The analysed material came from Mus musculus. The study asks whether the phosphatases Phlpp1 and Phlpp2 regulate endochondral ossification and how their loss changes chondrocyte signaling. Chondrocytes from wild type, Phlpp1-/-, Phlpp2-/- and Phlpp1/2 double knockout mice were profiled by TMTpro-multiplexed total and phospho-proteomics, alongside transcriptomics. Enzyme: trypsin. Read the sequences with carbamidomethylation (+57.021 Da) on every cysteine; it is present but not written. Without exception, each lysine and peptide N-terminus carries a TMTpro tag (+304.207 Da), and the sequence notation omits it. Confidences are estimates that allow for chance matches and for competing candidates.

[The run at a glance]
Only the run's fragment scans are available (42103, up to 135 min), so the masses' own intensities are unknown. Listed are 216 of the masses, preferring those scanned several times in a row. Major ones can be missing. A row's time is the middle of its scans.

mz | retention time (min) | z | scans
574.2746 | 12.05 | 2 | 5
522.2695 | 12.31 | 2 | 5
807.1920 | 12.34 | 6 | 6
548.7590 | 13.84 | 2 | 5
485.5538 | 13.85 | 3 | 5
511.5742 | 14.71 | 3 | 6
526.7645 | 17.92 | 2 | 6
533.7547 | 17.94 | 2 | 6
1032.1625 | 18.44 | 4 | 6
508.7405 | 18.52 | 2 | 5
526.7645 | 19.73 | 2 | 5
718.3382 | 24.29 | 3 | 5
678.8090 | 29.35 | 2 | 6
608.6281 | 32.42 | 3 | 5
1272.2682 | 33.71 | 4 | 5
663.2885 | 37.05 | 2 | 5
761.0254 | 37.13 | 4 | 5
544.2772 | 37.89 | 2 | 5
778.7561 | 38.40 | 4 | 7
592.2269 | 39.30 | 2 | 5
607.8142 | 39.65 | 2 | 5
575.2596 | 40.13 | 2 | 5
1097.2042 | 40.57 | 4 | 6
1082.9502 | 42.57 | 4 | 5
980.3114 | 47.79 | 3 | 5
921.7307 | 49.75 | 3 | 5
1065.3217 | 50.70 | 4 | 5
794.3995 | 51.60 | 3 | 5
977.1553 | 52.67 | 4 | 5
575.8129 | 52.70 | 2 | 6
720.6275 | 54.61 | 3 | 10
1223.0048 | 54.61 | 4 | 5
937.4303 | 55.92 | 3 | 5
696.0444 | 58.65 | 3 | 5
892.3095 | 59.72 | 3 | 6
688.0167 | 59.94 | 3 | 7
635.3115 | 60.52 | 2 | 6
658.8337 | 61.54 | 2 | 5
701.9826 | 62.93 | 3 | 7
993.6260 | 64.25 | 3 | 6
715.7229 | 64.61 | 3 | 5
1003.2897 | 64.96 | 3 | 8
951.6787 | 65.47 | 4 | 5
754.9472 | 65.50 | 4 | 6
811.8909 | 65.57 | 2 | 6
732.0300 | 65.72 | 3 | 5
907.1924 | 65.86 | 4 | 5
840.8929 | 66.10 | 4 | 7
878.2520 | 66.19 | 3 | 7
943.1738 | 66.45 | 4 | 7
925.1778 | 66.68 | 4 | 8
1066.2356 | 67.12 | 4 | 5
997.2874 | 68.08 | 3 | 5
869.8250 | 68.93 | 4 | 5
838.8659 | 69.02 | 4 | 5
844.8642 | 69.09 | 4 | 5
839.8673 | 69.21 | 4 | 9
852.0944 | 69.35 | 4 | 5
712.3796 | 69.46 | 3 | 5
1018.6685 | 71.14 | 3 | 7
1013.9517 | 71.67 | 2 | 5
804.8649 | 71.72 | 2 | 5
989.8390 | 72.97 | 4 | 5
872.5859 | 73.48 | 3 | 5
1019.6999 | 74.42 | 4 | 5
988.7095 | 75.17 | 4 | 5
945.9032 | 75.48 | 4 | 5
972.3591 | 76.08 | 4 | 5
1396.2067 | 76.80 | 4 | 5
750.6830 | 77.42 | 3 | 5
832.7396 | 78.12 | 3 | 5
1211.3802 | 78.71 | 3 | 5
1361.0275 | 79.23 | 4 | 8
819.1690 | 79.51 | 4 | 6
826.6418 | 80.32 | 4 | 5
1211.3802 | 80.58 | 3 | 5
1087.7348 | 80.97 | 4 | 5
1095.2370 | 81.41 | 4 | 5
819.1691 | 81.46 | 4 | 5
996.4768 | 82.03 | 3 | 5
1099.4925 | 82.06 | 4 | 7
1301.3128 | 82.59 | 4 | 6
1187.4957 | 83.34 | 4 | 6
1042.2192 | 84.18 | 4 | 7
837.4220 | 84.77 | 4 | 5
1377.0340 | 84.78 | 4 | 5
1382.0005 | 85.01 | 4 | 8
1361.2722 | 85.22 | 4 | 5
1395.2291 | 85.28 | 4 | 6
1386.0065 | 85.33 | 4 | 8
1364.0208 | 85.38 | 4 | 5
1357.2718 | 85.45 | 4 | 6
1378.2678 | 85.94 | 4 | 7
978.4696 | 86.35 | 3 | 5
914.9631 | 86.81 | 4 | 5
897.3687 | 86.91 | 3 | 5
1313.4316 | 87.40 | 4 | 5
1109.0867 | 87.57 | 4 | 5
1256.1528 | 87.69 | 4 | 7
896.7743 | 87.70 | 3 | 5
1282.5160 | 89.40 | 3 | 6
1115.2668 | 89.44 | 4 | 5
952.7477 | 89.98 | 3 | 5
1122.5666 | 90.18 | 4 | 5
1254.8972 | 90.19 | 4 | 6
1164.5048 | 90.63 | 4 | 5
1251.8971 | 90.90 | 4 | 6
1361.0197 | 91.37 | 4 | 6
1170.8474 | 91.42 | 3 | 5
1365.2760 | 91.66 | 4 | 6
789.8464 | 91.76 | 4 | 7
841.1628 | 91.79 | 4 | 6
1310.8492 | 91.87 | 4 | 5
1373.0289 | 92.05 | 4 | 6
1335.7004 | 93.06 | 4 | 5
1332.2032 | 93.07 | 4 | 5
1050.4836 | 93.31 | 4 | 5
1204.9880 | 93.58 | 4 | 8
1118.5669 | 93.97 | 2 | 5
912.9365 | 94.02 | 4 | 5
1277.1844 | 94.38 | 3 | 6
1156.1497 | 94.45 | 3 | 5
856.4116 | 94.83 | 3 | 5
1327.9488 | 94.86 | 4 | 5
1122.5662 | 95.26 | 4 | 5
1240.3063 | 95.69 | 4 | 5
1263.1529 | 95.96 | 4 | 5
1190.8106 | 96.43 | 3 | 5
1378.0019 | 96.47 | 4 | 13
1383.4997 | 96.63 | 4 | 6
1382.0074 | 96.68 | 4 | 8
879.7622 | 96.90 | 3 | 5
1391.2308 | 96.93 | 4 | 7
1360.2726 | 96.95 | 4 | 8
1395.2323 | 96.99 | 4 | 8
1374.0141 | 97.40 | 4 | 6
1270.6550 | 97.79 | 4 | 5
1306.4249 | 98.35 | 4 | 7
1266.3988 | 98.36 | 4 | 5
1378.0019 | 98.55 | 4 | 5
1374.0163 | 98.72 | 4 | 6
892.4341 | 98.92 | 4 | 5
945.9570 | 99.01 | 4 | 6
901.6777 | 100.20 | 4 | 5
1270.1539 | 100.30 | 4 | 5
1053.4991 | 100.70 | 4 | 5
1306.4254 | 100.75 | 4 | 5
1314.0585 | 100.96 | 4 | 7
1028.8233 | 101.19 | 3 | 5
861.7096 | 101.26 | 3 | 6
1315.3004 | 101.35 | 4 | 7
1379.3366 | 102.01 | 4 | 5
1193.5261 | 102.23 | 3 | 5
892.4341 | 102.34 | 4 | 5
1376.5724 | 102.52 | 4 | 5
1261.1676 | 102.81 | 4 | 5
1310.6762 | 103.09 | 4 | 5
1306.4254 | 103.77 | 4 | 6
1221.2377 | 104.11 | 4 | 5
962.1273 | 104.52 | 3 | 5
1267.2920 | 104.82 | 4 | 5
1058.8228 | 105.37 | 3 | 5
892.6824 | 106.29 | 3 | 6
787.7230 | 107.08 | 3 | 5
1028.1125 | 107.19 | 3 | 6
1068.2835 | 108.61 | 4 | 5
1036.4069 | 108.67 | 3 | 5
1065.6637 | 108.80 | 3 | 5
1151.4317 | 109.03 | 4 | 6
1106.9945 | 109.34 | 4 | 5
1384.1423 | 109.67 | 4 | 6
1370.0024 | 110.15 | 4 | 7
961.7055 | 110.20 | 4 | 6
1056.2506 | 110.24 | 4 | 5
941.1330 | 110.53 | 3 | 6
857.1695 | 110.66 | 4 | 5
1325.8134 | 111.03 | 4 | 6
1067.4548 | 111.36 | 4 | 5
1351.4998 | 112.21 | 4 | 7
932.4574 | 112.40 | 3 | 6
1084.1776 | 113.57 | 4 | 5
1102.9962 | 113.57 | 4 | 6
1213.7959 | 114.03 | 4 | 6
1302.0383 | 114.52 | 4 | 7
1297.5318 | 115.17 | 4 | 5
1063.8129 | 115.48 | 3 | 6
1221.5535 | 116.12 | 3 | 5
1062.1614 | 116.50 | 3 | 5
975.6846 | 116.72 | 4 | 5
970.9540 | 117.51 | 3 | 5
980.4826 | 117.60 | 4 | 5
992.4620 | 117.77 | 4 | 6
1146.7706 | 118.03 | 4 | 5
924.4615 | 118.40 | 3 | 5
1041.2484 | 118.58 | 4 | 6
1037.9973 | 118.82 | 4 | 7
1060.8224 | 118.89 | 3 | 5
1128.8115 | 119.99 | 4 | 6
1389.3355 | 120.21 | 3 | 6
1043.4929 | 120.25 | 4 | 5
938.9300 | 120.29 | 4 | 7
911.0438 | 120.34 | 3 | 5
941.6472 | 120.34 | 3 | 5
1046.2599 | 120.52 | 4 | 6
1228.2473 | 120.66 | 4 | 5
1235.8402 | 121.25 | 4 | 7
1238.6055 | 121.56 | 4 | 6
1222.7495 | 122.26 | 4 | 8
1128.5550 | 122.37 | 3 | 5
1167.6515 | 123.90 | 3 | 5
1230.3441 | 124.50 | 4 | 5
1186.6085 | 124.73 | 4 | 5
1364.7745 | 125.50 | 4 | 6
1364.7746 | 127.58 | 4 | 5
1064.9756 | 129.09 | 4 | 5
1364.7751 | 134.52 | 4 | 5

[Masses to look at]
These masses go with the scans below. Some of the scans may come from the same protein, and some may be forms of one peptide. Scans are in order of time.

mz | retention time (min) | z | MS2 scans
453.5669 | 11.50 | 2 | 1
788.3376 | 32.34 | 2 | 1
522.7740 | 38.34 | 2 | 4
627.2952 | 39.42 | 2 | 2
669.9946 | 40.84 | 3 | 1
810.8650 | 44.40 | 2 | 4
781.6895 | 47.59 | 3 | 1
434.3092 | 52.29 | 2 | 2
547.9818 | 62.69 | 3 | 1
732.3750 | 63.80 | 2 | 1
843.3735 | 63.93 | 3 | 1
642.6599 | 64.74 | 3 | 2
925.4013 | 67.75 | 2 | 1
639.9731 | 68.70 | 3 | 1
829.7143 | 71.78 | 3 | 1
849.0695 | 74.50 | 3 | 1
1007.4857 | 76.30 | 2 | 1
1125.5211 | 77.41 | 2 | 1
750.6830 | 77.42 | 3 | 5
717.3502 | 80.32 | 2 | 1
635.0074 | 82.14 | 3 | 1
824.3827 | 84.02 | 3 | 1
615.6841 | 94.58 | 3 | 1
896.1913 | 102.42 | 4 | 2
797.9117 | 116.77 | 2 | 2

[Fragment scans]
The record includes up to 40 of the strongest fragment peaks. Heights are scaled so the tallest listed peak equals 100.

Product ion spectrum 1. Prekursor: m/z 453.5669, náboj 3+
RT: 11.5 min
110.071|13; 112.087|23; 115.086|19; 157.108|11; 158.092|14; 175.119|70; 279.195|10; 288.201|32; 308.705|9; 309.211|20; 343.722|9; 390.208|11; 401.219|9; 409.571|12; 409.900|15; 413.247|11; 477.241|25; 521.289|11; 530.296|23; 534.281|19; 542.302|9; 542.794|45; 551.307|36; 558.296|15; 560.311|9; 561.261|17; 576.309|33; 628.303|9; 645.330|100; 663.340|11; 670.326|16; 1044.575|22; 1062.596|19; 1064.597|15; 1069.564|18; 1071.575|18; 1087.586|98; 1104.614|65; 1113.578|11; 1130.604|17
Fragment assignments:
175.119 y1 +R
401.219 y3 +PE
309.211 b2(2+) +RR
157.108 y1-H2O
158.092 y1-NH3
343.722 b3-H3PO4(2+)
112.087 imm R-NH3
Peptide: RRS(+79.97)SSPER [0.75]; RRSSS(+79.97)PER [0.10]
The site of the modification is ambiguous.
From: Glucocorticoid-induced transcript 1 protein (Glcci1, Q8K3I9)

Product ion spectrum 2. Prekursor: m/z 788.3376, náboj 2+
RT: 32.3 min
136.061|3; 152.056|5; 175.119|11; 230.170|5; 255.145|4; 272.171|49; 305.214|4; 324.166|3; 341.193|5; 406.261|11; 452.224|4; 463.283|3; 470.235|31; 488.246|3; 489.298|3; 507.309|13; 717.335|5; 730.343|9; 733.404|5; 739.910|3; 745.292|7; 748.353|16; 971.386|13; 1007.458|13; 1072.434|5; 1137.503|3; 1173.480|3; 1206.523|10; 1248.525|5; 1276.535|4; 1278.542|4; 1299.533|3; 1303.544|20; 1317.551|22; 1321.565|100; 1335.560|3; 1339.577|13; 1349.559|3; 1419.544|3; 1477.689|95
Fragment assignments:
175.119 y1 +R
272.171 y2 +P
406.261 b1 +T
507.309 b2 +T
733.404 b4 +PE
1137.503 b7 +CDE
255.145 y2-NH3
341.193 y3-H3PO4
470.235 y4-H3PO4
745.292 y6-H3PO4
971.386 y8-H3PO4
1072.434 y9-H3PO4
489.298 b2-H2O
1206.523 b8-H3PO4
305.214 tag ion
Peptide: TTPECDES(+79.97)PR [0.99]
From: Protein FRA10AC1 homolog (Fra10ac1, Q8BP78)

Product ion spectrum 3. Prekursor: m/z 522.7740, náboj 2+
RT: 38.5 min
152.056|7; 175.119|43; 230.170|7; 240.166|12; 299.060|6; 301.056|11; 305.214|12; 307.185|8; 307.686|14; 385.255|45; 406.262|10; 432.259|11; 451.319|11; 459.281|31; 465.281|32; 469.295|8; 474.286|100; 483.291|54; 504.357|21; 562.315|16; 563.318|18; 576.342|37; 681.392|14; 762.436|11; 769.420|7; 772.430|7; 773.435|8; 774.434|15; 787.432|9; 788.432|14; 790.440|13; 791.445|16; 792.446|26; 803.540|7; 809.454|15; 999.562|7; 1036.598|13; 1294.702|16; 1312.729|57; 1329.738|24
Fragment assignments: nothing assigned
Peptide: none found

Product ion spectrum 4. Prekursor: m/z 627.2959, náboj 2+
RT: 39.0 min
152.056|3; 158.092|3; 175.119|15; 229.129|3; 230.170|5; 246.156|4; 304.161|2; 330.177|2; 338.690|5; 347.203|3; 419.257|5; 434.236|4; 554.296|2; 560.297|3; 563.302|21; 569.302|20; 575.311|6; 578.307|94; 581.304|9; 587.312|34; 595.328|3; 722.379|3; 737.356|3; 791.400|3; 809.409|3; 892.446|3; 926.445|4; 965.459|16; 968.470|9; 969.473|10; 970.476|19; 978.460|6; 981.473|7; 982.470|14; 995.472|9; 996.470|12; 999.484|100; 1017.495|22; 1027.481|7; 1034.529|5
Fragment assignments:
175.119 y1 +R
246.156 y2 +A
347.203 y3 +T
434.236 y4 +S
581.304 y5 +F
419.257 b1 +N
158.092 y1-NH3
229.129 y2-NH3
330.177 y3-NH3
737.356 y7-H3PO4
575.311 b3-H3PO4
722.379 b4-H3PO4
809.409 b5-H3PO4
578.307 p-H3PO4(2+)
Peptide: NSS(+79.97)FSTAR [0.65]; NS(+79.97)SFSTAR [0.30]
The site of the modification is ambiguous.
From: SH3 and PX domain-containing protein 2A (Sh3pxd2a, O89032)

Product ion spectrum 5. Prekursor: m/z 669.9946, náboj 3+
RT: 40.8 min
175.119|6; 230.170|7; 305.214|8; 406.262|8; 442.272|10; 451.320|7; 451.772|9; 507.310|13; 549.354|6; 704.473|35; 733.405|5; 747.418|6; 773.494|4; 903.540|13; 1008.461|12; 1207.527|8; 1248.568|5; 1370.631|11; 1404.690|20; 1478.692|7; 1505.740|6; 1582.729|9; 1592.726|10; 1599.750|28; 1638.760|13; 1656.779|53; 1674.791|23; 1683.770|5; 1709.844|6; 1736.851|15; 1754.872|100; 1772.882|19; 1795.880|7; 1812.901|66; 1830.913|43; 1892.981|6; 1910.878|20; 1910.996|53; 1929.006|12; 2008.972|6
Against scan 2, this peptide measures about 432.30 Da heavier. The peaks in common include that scan's b1, b2 and b4. Shifted by that mass: that scan's y2 to 704.473 (y3 here).
Fragment assignments:
451.320 y1 +K
704.473 y3 +PR
406.262 b1 +T
507.310 b2 +T
733.405 b4 +PE
1008.461 b6 +CD
773.494 y4-H3PO4
451.772 y5-H3PO4(2+)
305.214 tag ion
Peptide: TTPECDES(+79.97)PRK [0.90]
From: Protein FRA10AC1 homolog (Fra10ac1, Q8BP78)

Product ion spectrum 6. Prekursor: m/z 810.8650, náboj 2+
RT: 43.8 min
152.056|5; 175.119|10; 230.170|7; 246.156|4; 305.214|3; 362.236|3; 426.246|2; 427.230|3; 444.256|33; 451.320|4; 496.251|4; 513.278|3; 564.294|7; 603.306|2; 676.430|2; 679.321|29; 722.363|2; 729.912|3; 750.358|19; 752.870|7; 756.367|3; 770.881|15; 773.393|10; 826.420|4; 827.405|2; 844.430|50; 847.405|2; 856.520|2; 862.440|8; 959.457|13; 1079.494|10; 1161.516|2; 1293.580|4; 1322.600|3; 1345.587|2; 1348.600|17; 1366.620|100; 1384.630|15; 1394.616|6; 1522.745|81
Fragment assignments:
175.119 y1 +R
246.156 y2 +A
444.256 y4 +PT
362.236 b1 +G
564.294 b3 +SD
679.321 b4 +D
750.358 b5 +A
847.405 b6 +P
426.246 y4-H2O
427.230 y4-NH3
513.278 y5-H3PO4
773.393 y7-H3PO4
844.430 y8-H3PO4
959.457 y9-H3PO4
1161.516 y11-H3PO4
1079.494 b8-H3PO4
722.363 a5
305.214 tag ion
Peptide: GSDDAPYS(+79.97)PTAR [0.99]
From: Lysine-specific demethylase PHF2 (Phf2, Q9WTU0)

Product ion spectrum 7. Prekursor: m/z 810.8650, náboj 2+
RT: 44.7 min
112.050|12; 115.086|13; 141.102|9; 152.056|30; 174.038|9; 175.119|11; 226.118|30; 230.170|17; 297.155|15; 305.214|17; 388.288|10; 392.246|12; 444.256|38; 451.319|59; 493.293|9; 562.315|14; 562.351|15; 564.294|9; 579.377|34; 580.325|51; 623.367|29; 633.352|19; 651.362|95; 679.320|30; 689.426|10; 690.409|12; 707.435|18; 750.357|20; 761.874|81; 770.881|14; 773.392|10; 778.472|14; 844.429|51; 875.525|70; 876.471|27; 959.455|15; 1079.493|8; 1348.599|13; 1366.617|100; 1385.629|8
Same precursor as scan 6. The peaks in common include that scan's b3, b4, b5, y1 and y4.
Fragment assignments:
175.119 y1 +R
444.256 y4 +PTA
564.294 b3 +GSD
679.320 b4 +D
750.357 b5 +A
773.392 y7-H3PO4
844.429 y8-H3PO4
959.455 y9-H3PO4
1079.493 b8-H3PO4
761.874 p-H3PO4(2+)
305.214 tag ion
Peptide: GSDDAPYS(+79.97)PTAR [0.90]
From: Lysine-specific demethylase PHF2 (Phf2, Q9WTU0)

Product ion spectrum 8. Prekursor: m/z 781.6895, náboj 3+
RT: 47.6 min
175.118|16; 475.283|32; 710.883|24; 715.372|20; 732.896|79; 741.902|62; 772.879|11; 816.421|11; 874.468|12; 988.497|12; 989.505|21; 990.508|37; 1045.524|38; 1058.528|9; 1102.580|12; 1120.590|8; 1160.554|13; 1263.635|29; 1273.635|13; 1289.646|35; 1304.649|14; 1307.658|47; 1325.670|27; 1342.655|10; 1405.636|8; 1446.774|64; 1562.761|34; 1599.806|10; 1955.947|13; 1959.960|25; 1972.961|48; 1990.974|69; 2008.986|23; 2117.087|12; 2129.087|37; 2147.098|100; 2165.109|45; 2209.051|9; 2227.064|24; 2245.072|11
Fragment assignments:
175.118 y1 +R
715.372 y6
816.421 y7 +T
1045.524 y9 +TQ
1160.554 y10 +D
1273.635 y11 +I
1342.655 y12-H3PO4
1599.806 y14-H3PO4
Peptide: S(+79.97)SSTRS(+79.97)IDTQTPSVQER [0.30]; SS(+79.97)STRS(+79.97)IDTQTPSVQER [0.15]; SSS(+79.97)TRS(+79.97)IDTQTPSVQER [0.15]; S(+79.97)S(+79.97)STRSIDTQTPSVQER [0.05]
The site of the modification is ambiguous.
From: Glucocorticoid-induced transcript 1 protein (Glcci1, Q8K3I9), if the peptide is right

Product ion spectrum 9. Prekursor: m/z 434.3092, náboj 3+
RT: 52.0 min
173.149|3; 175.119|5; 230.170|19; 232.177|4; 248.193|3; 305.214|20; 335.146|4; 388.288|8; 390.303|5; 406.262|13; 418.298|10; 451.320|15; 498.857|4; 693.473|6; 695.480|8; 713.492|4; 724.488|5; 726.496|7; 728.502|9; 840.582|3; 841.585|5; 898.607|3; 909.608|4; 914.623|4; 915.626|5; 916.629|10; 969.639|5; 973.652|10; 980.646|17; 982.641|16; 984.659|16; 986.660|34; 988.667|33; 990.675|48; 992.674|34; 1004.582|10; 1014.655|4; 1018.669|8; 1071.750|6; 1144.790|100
Fragment assignments: nothing assigned
Peptide: unidentified

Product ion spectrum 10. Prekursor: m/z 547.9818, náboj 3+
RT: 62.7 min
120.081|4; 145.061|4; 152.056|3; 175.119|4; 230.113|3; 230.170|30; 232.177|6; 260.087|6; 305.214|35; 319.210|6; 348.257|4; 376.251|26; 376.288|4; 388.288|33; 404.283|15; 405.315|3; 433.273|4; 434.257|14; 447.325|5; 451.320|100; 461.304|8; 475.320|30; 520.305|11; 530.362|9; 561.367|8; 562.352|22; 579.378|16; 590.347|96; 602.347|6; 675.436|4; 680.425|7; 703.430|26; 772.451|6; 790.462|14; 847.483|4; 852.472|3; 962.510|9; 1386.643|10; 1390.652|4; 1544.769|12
Fragment assignments:
451.320 y1 +K
579.378 y2 +Q
680.425 y3 +T
852.472 y5 +GD
404.283 b1 +V
475.320 b2 +A
590.347 b3 +D
703.430 b4 +I
790.462 b5 +S
847.483 b6 +G
962.510 b7 +D
561.367 y2-H2O
772.451 b5-H2O
376.288 a1
447.325 a2
562.352 a3
675.436 a4
145.061 int. SG
230.113 int. TQ
260.087 int. SGD
305.214 tag ion
Peptide: VADISGDTQK [0.99]
From: Staphylococcal nuclease domain-containing protein 1 (Snd1, Q78PY7)

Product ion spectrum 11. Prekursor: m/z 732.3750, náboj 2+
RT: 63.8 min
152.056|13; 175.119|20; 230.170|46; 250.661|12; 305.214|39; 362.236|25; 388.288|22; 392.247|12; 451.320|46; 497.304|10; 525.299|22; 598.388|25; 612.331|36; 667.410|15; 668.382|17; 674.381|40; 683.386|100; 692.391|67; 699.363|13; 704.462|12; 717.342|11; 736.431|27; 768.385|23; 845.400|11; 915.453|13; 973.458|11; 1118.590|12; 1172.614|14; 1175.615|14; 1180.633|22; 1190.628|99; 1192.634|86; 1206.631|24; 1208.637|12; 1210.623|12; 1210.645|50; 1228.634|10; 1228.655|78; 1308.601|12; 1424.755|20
Fragment assignments:
451.320 y1 +K
598.388 y2 +F
362.236 b1 +G
525.299 b2 +Y
612.331 b3 +S
699.363 b4 +S
667.410 y3-H3PO4
768.385 b5-H3PO4
915.453 b6-H3PO4
497.304 a2
683.386 p-H3PO4(2+)
305.214 tag ion
Peptide: GYSSS(+79.97)FK [0.98]
From: Ankyrin repeat domain-containing protein SOWAHC (Sowahc, Q8C0J6)

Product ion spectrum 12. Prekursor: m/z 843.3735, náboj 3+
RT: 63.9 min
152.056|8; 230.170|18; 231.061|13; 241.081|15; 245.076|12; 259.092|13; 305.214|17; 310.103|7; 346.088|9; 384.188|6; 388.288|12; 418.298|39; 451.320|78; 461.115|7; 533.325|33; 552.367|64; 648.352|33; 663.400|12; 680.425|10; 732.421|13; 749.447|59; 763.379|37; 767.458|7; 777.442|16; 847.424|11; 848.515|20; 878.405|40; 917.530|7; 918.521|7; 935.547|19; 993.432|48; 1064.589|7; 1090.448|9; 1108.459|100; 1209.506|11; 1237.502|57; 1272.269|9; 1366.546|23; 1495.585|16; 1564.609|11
Fragment assignments:
451.320 y1 +K
552.367 y2 +T
680.425 y3 +Q
847.424 y4 +S(+79.97)
418.298 b1 +L
533.325 b2 +D
648.352 b3 +D
763.379 b4 +D
878.405 b5 +D
993.432 b6 +D
1108.459 b7 +D
1237.502 b8 +E
1366.546 b9 +E
1495.585 b10 +E
663.400 y3-NH3
749.447 y4-H3PO4
848.515 y5-H3PO4
935.547 y6-H3PO4
1064.589 y7-H3PO4
1090.448 b7-H2O
1564.609 b11-H2O
1209.506 a8
231.061 int. DD
241.081 int. EE-H2O
245.076 int. DE
259.092 int. EE
346.088 int. DDD
461.115 int. DDDD
305.214 tag ion
Peptide: LDDDDDDEEESVS(+79.97)QTK [0.99]
From: RNA-binding protein 34 (Rbm34, Q8C5L7)

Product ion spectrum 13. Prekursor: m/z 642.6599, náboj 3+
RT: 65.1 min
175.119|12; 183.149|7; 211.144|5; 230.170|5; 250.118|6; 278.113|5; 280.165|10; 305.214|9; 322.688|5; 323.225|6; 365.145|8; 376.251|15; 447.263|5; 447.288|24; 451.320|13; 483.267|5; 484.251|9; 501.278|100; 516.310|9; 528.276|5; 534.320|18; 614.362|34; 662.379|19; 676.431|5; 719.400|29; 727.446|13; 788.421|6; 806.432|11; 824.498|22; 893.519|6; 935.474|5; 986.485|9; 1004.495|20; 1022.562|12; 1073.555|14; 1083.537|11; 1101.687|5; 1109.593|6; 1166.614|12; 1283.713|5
Fragment assignments:
175.119 y1 +R
501.278 y4 +PTQ
614.362 y5 +L
727.446 y6 +L
824.498 y7 +P
376.251 b1 +A
447.288 b2 +A
534.320 b3 +S
662.379 b4 +Q
719.400 b5 +G
806.432 b6 +S
935.474 b7 +E
483.267 y4-H2O
484.251 y4-NH3
893.519 y8-H3PO4
447.263 y8-H3PO4(2+)
1022.562 y9-H3PO4
1109.593 y10-H3PO4
1166.614 y11-H3PO4
516.310 b3-H2O
788.421 b6-H2O
1004.495 b8-H3PO4
183.149 int. PL-CO
211.144 int. PL
305.214 tag ion
Peptide: AASQGSES(+79.97)PLLPTQR [0.99]
From: SH3 and PX domain-containing protein 2A (Sh3pxd2a, O89032)

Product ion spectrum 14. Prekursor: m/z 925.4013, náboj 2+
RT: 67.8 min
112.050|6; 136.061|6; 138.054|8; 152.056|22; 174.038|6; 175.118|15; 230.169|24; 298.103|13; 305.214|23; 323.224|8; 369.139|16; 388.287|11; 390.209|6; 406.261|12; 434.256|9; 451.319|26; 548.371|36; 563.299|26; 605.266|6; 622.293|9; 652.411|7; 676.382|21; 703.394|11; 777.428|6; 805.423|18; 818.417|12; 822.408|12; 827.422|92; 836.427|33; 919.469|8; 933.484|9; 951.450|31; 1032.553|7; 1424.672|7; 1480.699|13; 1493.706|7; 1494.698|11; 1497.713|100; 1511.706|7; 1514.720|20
Fragment assignments:
175.118 y1 +R
390.209 y3 +SQ
406.261 b1 +T
622.293 y5-H3PO4
822.408 y7-H3PO4
951.450 y8-H3PO4
703.394 b4-H3PO4
919.469 b6-H3PO4
1032.553 b7-H3PO4
305.214 tag ion
Peptide: TLS(+79.97)DESIYS(+79.97)SQR [0.95]
From: Signal-induced proliferation-associated 1-like protein 1 (Sipa1l1, Q8C0T5)

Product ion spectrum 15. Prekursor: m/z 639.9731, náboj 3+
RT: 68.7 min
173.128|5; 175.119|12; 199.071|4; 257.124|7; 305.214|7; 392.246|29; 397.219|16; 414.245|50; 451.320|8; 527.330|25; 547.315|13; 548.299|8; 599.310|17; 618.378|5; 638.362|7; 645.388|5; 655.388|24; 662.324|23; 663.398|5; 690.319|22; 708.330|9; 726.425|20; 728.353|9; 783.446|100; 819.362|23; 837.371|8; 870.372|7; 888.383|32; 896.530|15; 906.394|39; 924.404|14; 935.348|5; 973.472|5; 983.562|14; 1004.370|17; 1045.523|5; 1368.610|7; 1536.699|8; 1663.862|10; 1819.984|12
Fragment assignments:
175.119 y1 +R
414.245 y4 +PAA
527.330 y5 +L
655.388 y6 +Q
726.425 y7 +A
783.446 y8 +G
896.530 y9 +L
983.562 y10 +S
392.246 b1 +S
935.348 b5
397.219 y4-NH3
638.362 y6-NH3
548.299 b3-H3PO4
708.330 b4-H3PO4
837.371 b5-H3PO4
924.404 b6-H3PO4
1004.370 b6-H2O
257.124 int. GAQ
305.214 tag ion
Peptide: SS(+79.97)SCESLGAQLPAAR [0.50]; SSS(+79.97)CESLGAQLPAAR [0.50]
The site of the modification is ambiguous.
From: Phosphatidylinositol-3,5-bisphosphate 3-phosphatase MTMR2 (Mtmr2, Q9Z2D1)

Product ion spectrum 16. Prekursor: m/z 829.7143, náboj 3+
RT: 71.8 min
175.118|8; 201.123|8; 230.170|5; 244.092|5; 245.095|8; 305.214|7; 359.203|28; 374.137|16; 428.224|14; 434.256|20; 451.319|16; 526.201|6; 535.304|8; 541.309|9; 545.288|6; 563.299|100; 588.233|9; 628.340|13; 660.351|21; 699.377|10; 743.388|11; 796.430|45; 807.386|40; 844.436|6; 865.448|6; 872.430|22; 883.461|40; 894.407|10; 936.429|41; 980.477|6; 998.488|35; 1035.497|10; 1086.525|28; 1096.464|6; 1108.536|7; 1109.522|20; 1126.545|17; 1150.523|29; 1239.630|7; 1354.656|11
Fragment assignments:
175.118 y1 +R
359.203 y3 +PS
526.201 y4 +S(+79.97)
894.407 y8
1096.464 y10 +DS
434.256 b1 +E
563.299 b2 +E
660.351 b3 +P
807.386 b4 +M(+15.99)
936.429 b5 +E
1035.497 b6 +V
1150.523 b7 +D
428.224 y4-H3PO4
541.309 y5-H3PO4
628.340 y6-H3PO4
699.377 y7-H3PO4
796.430 y8-H3PO4
883.461 y9-H3PO4
998.488 y10-H3PO4
1126.545 y11-H3PO4
1239.630 y12-H3PO4
1354.656 y13-H3PO4
545.288 b2-H2O
743.388 b4-CH4SO
872.430 b5-CH4SO
1086.525 b7-CH4SO
535.304 a2
201.123 int. SI
244.092 int. QD
245.095 int. PM(+15.99)
374.137 int. EPM(+15.99)
588.233 int. PM(+15.99)EVD
305.214 tag ion
Peptide: EEPM(+15.99)EVDIQDSPASIS(+79.97)PSR [0.98]
From: Zinc finger protein 827 (Znf827, Q505G8)

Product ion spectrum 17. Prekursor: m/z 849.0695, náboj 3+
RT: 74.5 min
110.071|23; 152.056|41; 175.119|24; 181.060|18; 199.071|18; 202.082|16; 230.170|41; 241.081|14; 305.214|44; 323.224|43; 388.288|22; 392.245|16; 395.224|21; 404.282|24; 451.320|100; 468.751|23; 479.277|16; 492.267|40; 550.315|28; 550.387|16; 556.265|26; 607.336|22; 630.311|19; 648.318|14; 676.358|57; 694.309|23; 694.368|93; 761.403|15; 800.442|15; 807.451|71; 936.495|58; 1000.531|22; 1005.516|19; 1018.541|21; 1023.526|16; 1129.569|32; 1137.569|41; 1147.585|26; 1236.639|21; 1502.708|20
Fragment assignments:
175.119 y1 +R
556.265 y4 +PHM(+15.99)
392.245 b1 +S
479.277 b2 +S
550.315 b3 +A
607.336 b4 +G
694.368 b5 +S
807.451 b6 +L
936.495 b7 +E
1023.526 b8 +S
1137.569 b9 +N
1236.639 b10 +V
492.267 y4-CH4SO
676.358 b5-H2O
1005.516 b8-H2O
202.082 int. SN
110.071 imm H
305.214 tag ion
Peptide: SSAGSLESNVEGSIISS(+79.97)PHM(+15.99)R [0.80]; SSAGSLESNVEGSIIS(+79.97)SPHM(+15.99)R [0.15]; SSAGSLESNVEGS(+79.97)IISSPHM(+15.99)R [0.05]
The site of the modification is ambiguous.
From: IQ motif and Sec7 domain 1 (Iqsec1, E9PUA3)

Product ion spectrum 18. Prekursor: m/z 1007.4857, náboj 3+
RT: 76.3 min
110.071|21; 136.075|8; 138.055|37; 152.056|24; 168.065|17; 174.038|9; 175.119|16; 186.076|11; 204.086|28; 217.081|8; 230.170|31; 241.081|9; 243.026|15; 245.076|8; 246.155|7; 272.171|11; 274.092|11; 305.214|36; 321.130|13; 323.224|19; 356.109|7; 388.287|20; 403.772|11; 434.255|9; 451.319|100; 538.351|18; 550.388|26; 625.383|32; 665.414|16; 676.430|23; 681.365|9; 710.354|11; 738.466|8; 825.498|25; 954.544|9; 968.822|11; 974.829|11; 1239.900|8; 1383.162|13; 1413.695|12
Fragment assignments:
451.319 y1 +K
538.351 y2 +S
625.383 y3 +S
738.466 y4 +L
825.498 y5 +S
954.544 y6 +E
434.255 b1 +E
710.354 b10-H3PO4(2+)
305.214 tag ion
Peptide: ES(+79.97)SRSSQEIETSSCLESLSSK as its M+1 isotope [0.20]; ESSRS(+79.97)SQEIETSSCLESLSSK as its M+1 isotope [0.20]; ESS(+79.97)RSSQEIETSSCLESLSSK as its M+1 isotope [0.20]; ESSRSS(+79.97)QEIETSSCLESLSSK as its M+1 isotope [0.20]
The site of the modification is ambiguous.
From: Signal-induced proliferation-associated 1-like protein 1 (Sipa1l1, Q8C0T5)

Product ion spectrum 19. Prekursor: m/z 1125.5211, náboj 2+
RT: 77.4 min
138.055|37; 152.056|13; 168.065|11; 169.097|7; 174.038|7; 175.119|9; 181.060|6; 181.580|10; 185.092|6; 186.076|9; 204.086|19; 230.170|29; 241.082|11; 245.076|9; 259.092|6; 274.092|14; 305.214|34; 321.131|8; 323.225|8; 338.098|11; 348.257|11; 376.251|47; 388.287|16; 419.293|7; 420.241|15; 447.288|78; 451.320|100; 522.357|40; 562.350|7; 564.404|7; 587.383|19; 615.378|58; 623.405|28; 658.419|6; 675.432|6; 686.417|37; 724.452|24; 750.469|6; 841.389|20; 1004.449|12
Fragment assignments:
451.320 y1 +K
564.404 y2 +L
750.469 y4 +GE
420.241 b1 +D
841.389 b4 +EYE
1004.449 b5 +Y
675.432 y3-H2O
305.214 tag ion
Peptide: DEYEYVS(+79.97)DDGELK [0.95]
From: Lysine-specific demethylase PHF2 (Phf2, Q9WTU0)

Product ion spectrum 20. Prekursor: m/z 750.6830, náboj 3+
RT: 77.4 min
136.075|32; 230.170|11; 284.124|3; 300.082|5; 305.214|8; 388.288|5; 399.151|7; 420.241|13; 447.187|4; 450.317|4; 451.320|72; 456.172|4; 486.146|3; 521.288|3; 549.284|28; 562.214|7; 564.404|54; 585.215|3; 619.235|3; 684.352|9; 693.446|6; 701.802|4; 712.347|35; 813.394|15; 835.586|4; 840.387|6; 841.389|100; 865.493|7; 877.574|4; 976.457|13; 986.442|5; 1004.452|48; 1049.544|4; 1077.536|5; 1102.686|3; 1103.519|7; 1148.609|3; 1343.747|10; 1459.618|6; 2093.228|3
Same neutral mass as scan 19, at another charge and at about the same time. Shared peaks include that scan's b1, b4, b5, y1 and y2.
Fragment assignments:
451.320 y1 +K
564.404 y2 +L
693.446 y3 +E
865.493 y5 +DG
420.241 b1 +D
549.284 b2 +E
712.347 b3 +Y
841.389 b4 +E
1004.452 b5 +Y
1103.519 b6 +V
1049.544 y7-H3PO4
1148.609 y8-H3PO4
986.442 b5-H2O
1459.618 b10-H3PO4
521.288 a2
684.352 a3
813.394 a4
976.457 a5
585.215 int. EYEY
136.075 imm Y
305.214 tag ion
Peptide: DEYEYVS(+79.97)DDGELK [0.99]
From: Lysine-specific demethylase PHF2 (Phf2, Q9WTU0)

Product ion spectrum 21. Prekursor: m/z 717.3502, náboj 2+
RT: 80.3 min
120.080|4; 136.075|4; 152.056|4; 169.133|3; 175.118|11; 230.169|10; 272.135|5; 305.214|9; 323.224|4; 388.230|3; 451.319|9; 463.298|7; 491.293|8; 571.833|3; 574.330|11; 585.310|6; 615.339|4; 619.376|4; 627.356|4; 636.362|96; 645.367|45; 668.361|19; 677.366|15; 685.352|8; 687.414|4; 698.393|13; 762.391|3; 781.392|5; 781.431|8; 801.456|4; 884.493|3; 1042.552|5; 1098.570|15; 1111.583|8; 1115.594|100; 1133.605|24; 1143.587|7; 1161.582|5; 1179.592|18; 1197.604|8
Fragment assignments:
175.118 y1 +R
388.230 y3 +VN
762.391 y7
491.293 b1 +W
272.135 y2-NH3
585.310 y6-CH4SO
698.393 y7-CH4SO
574.330 b2-H3PO4
687.414 b3-H3PO4
801.456 b5-H3PO4
1161.582 b8-H3PO4
463.298 a1
668.361 p-H3PO4(2+)
685.352 p-CH4SO(2+)
305.214 tag ion
Peptide: WT(+79.97)LGGM(+15.99)VNR [0.99]
From: SH3 and PX domain-containing protein 2A (Sh3pxd2a, O89032)

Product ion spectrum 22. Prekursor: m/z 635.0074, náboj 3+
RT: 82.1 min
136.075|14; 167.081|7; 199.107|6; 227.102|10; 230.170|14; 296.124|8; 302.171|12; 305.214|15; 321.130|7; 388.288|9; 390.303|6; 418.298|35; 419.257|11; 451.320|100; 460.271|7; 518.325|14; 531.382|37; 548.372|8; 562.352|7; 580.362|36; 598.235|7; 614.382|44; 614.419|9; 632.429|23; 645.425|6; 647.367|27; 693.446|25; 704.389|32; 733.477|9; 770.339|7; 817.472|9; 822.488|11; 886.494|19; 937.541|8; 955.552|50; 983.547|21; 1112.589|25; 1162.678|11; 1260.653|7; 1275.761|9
Fragment assignments:
451.320 y1 +K
580.362 y2 +E
693.446 y3 +L
822.488 y4 +E
460.271 y5(2+) +P
419.257 b1 +N
518.325 b2 +V
647.367 b3 +E
704.389 b4 +G
817.472 b5 +I
562.352 y2-H2O
886.494 b6-H3PO4
983.547 b7-H3PO4
1112.589 b8-H3PO4
199.107 int. PE-CO
227.102 int. PE
305.214 tag ion
Peptide: NVEGIS(+79.97)PELEK [0.99]
From: Glucocorticoid-induced transcript 1 protein (Glcci1, Q8K3I9)

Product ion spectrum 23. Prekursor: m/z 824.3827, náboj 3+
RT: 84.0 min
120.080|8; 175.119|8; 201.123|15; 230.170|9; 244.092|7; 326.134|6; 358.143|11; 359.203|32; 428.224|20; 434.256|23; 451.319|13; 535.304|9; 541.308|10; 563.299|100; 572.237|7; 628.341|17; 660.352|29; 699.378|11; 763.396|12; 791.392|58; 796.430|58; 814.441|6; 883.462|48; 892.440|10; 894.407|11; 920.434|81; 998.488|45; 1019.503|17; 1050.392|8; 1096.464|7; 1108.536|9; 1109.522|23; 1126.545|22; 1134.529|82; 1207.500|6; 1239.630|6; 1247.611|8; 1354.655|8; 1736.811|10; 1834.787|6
Against scan 16, the neutral mass is about 15.99 Da lighter. Recurring here: that scan's b1, b2, b3, y1, y3, y8 and y10. Shifted by that mass: that scan's b4 to 791.392, b5 to 920.434, b6 to 1019.503, b7 to 1134.529.
Fragment assignments:
175.119 y1 +R
359.203 y3 +PS
894.407 y8
1096.464 y10 +DS
434.256 b1 +E
563.299 b2 +E
660.352 b3 +P
791.392 b4 +M
920.434 b5 +E
1019.503 b6 +V
1134.529 b7 +D
1247.611 b8 +I
428.224 y4-H3PO4
541.308 y5-H3PO4
628.341 y6-H3PO4
699.378 y7-H3PO4
796.430 y8-H3PO4
883.462 y9-H3PO4
998.488 y10-H3PO4
1126.545 y11-H3PO4
1207.500 y11-NH3
1239.630 y12-H3PO4
1354.655 y13-H3PO4
535.304 a2
763.396 a4
892.440 a5
201.123 int. SI
244.092 int. QD
358.143 int. EPM
572.237 int. PMEVD
Peptide: EEPMEVDIQDSPASIS(+79.97)PSR [0.98]
From: Zinc finger protein 827 (Znf827, Q505G8)

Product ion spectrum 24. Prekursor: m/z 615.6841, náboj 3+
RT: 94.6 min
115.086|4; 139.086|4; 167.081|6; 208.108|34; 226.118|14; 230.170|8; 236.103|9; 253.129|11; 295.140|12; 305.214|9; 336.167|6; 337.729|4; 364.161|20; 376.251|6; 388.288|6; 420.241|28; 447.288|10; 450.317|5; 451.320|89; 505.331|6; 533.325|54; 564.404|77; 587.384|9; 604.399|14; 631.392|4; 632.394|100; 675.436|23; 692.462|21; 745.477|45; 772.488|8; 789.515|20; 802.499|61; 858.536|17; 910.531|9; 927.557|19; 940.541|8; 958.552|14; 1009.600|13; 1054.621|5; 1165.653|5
Fragment assignments:
451.320 y1 +K
564.404 y2 +L
692.462 y3 +Q
789.515 y4 +P
420.241 b1 +D
533.325 b2 +L
632.394 b3 +V
745.477 b4 +L
802.499 b5 +G
675.436 y3-NH3
772.488 y4-NH3
858.536 y5-H3PO4
958.552 b7-H3PO4
505.331 a2
604.399 a3
226.118 int. PQ
305.214 tag ion
Peptide: DLVLGSS(+79.97)PQLK [0.90]; DLVLGS(+79.97)SPQLK [0.10]
The site of the modification is ambiguous.
From: Ankyrin repeat domain-containing protein SOWAHC (Sowahc, Q8C0J6)

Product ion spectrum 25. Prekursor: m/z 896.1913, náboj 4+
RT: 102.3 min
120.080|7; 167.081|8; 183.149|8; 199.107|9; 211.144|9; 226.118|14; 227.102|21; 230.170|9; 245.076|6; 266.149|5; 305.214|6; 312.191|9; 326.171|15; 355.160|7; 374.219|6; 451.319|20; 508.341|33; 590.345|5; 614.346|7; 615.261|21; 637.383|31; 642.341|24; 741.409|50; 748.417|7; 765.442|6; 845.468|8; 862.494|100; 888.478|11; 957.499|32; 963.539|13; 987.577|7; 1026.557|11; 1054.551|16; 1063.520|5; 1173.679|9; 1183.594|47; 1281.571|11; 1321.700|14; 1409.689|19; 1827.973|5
Fragment assignments:
451.319 y1 +K
508.341 y2 +G
637.383 y3 +E
765.442 y4 +Q
862.494 y5 +P
963.539 y6 +T
1173.679 y8 +PL
642.341 b3 +SSY
741.409 b4 +V
888.478 b5 +F
1281.571 b8 +S(+79.97)PE
748.417 y4-NH3
374.219 y4-H2O(2+)
845.468 y5-NH3
957.499 b6-H3PO4
1054.551 b7-H3PO4
1183.594 b8-H3PO4
1409.689 b10-H3PO4
614.346 a3
183.149 int. PL-CO
199.107 int. TP
211.144 int. PL
226.118 int. PQ
227.102 int. PE
245.076 int. ED
312.191 int. PLT
326.171 int. PEV
355.160 int. PQE
615.261 int. PSVSED
120.080 imm F
305.214 tag ion
Peptide: SSYVFS(+79.97)PEPEVSTPSVSEDPLTPQEGK [0.99]
From: Zinc finger protein 827 (Znf827, Q505G8)

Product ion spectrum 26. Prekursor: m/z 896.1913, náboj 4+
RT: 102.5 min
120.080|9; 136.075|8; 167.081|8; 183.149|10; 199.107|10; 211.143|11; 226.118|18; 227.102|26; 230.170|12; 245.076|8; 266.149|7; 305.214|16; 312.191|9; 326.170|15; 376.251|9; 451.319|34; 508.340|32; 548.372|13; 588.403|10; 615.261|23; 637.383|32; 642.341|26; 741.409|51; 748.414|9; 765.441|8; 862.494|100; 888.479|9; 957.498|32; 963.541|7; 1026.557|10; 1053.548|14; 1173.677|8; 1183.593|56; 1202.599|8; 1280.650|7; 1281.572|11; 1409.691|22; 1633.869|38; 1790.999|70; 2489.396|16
The same precursor as scan 25 and at about the same time. Recurring here: that scan's b8, y1, y2, y3, y4, y5, y6 and y8.
Fragment assignments:
451.319 y1 +K
508.340 y2 +G
637.383 y3 +E
765.441 y4 +Q
862.494 y5 +P
963.541 y6 +T
1173.677 y8 +PL
642.341 b3 +SSY
741.409 b4 +V
888.479 b5 +F
1281.572 b8 +S(+79.97)PE
748.414 y4-NH3
957.498 b6-H3PO4
1183.593 b8-H3PO4
1280.650 b9-H3PO4
1409.691 b10-H3PO4
183.149 int. PL-CO
199.107 int. TP
211.143 int. PL
226.118 int. PQ
227.102 int. PE
245.076 int. ED
312.191 int. PLT
326.170 int. PEV
615.261 int. PSVSED
120.080 imm F
136.075 imm Y
305.214 tag ion
Peptide: SSYVFS(+79.97)PEPEVSTPSVSEDPLTPQEGK [0.99]
From: Zinc finger protein 827 (Znf827, Q505G8)

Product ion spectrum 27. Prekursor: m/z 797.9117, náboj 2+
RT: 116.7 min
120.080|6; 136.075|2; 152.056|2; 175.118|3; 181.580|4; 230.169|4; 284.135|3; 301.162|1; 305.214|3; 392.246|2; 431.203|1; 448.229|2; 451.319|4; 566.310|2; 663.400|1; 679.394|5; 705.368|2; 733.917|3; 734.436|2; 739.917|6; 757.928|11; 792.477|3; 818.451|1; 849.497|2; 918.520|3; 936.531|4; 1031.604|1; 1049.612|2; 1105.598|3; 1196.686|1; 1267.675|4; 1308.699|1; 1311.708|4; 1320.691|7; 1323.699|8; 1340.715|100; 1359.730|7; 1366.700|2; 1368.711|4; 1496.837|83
Fragment assignments:
175.118 y1 +R
392.246 b1 +S
566.310 b3 +SS
679.394 b4 +L
792.477 b5 +L
849.497 b6 +G
936.531 b7 +S
1049.612 b8 +L
1196.686 b9 +F
301.162 y3-H3PO4
448.229 y4-H3PO4
705.368 y7-H3PO4
818.451 y8-H3PO4
1105.598 y11-H3PO4
918.520 b7-H2O
1031.604 b8-H2O
120.080 imm F
305.214 tag ion
Peptide: SSSLLGSLFGS(+79.97)R [0.90]
From: IQ motif and Sec7 domain 1 (Iqsec1, E9PUA3)

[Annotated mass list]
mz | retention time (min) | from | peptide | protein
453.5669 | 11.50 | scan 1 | RRS(+79.97)SSPER (site uncertain) | Glcci1
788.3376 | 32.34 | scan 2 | TTPECDES(+79.97)PR | Fra10ac1
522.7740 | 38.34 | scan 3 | unlabelled | -
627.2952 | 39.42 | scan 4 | NSS(+79.97)FSTAR (site uncertain) | Sh3pxd2a
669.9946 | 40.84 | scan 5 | TTPECDES(+79.97)PRK | Fra10ac1
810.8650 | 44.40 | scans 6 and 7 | GSDDAPYS(+79.97)PTAR | Phf2
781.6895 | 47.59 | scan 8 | S(+79.97)SSTRS(+79.97)IDTQTPSVQER (only a guess) | Glcci1, if the peptide is right
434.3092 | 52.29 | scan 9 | unlabelled | -
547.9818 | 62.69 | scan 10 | VADISGDTQK | Snd1
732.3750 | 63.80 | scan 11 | GYSSS(+79.97)FK | Sowahc
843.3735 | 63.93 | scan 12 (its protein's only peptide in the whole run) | LDDDDDDEEESVS(+79.97)QTK | Rbm34 (rests on one peptide)
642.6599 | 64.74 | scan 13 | AASQGSES(+79.97)PLLPTQR | Sh3pxd2a
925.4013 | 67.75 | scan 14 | TLS(+79.97)DESIYS(+79.97)SQR | Sipa1l1
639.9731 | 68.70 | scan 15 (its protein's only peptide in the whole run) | SS(+79.97)SCESLGAQLPAAR (site uncertain) | Mtmr2 (rests on one peptide)
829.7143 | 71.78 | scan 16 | EEPM(+15.99)EVDIQDSPASIS(+79.97)PSR | Znf827
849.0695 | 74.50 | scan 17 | SSAGSLESNVEGSIISS(+79.97)PHM(+15.99)R (site uncertain) | Iqsec1
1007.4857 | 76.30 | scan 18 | ES(+79.97)SRSSQEIETSSCLESLSSK as its M+1 isotope (site uncertain) | Sipa1l1
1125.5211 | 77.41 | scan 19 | DEYEYVS(+79.97)DDGELK | Phf2
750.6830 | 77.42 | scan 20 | DEYEYVS(+79.97)DDGELK | Phf2
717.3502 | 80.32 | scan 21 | WT(+79.97)LGGM(+15.99)VNR | Sh3pxd2a
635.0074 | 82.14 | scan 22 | NVEGIS(+79.97)PELEK | Glcci1
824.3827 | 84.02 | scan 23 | EEPMEVDIQDSPASIS(+79.97)PSR | Znf827
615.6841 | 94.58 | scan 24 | DLVLGSS(+79.97)PQLK (site uncertain) | Sowahc
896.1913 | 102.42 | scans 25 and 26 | SSYVFS(+79.97)PEPEVSTPSVSEDPLTPQEGK | Znf827
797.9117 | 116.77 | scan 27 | SSSLLGSLFGS(+79.97)R | Iqsec1

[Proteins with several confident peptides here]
- Scans 1 and 22: 2 peptides of Glucocorticoid-induced transcript 1 protein (Glcci1, Q8K3I9). These scans cover residues 127-134 and 288-298 of its 537 residues. Scan 8 may belong here too.
- Scans 2 and 5: 2 peptides of Protein FRA10AC1 homolog (Fra10ac1, Q8BP78). These scans cover residues 236-246 of its 315 residues.
- Scans 4, 13 and 21: 3 peptides of SH3 and PX domain-containing protein 2A (Sh3pxd2a, O89032). These scans cover residues 255-263, 1006-1013 and 1027-1041 of its 1124 residues.
- Scans 6, 7, 19 and 20: 2 peptides of Lysine-specific demethylase PHF2 (Phf2, Q9WTU0). These scans cover residues 671-683 and 892-903 of its 1096 residues.
- Scans 11 and 24: 2 peptides of Ankyrin repeat domain-containing protein SOWAHC (Sowahc, Q8C0J6). These scans cover residues 199-209 and 497-503 of its 512 residues.
- Scans 14 and 18: 2 peptides of Signal-induced proliferation-associated 1-like protein 1 (Sipa1l1, Q8C0T5). These scans cover residues 92-112 and 1562-1573 of its 1782 residues.
- Scans 16, 23, 25 and 26: 2 peptides of Zinc finger protein 827 (Znf827, Q505G8). These scans cover residues 610-636 and 671-689 of its 1078 residues.
- Scans 17 and 27: 2 peptides of IQ motif and Sec7 domain 1 (Iqsec1, E9PUA3). These scans cover residues 923-943 and 963-974 of its 1099 residues.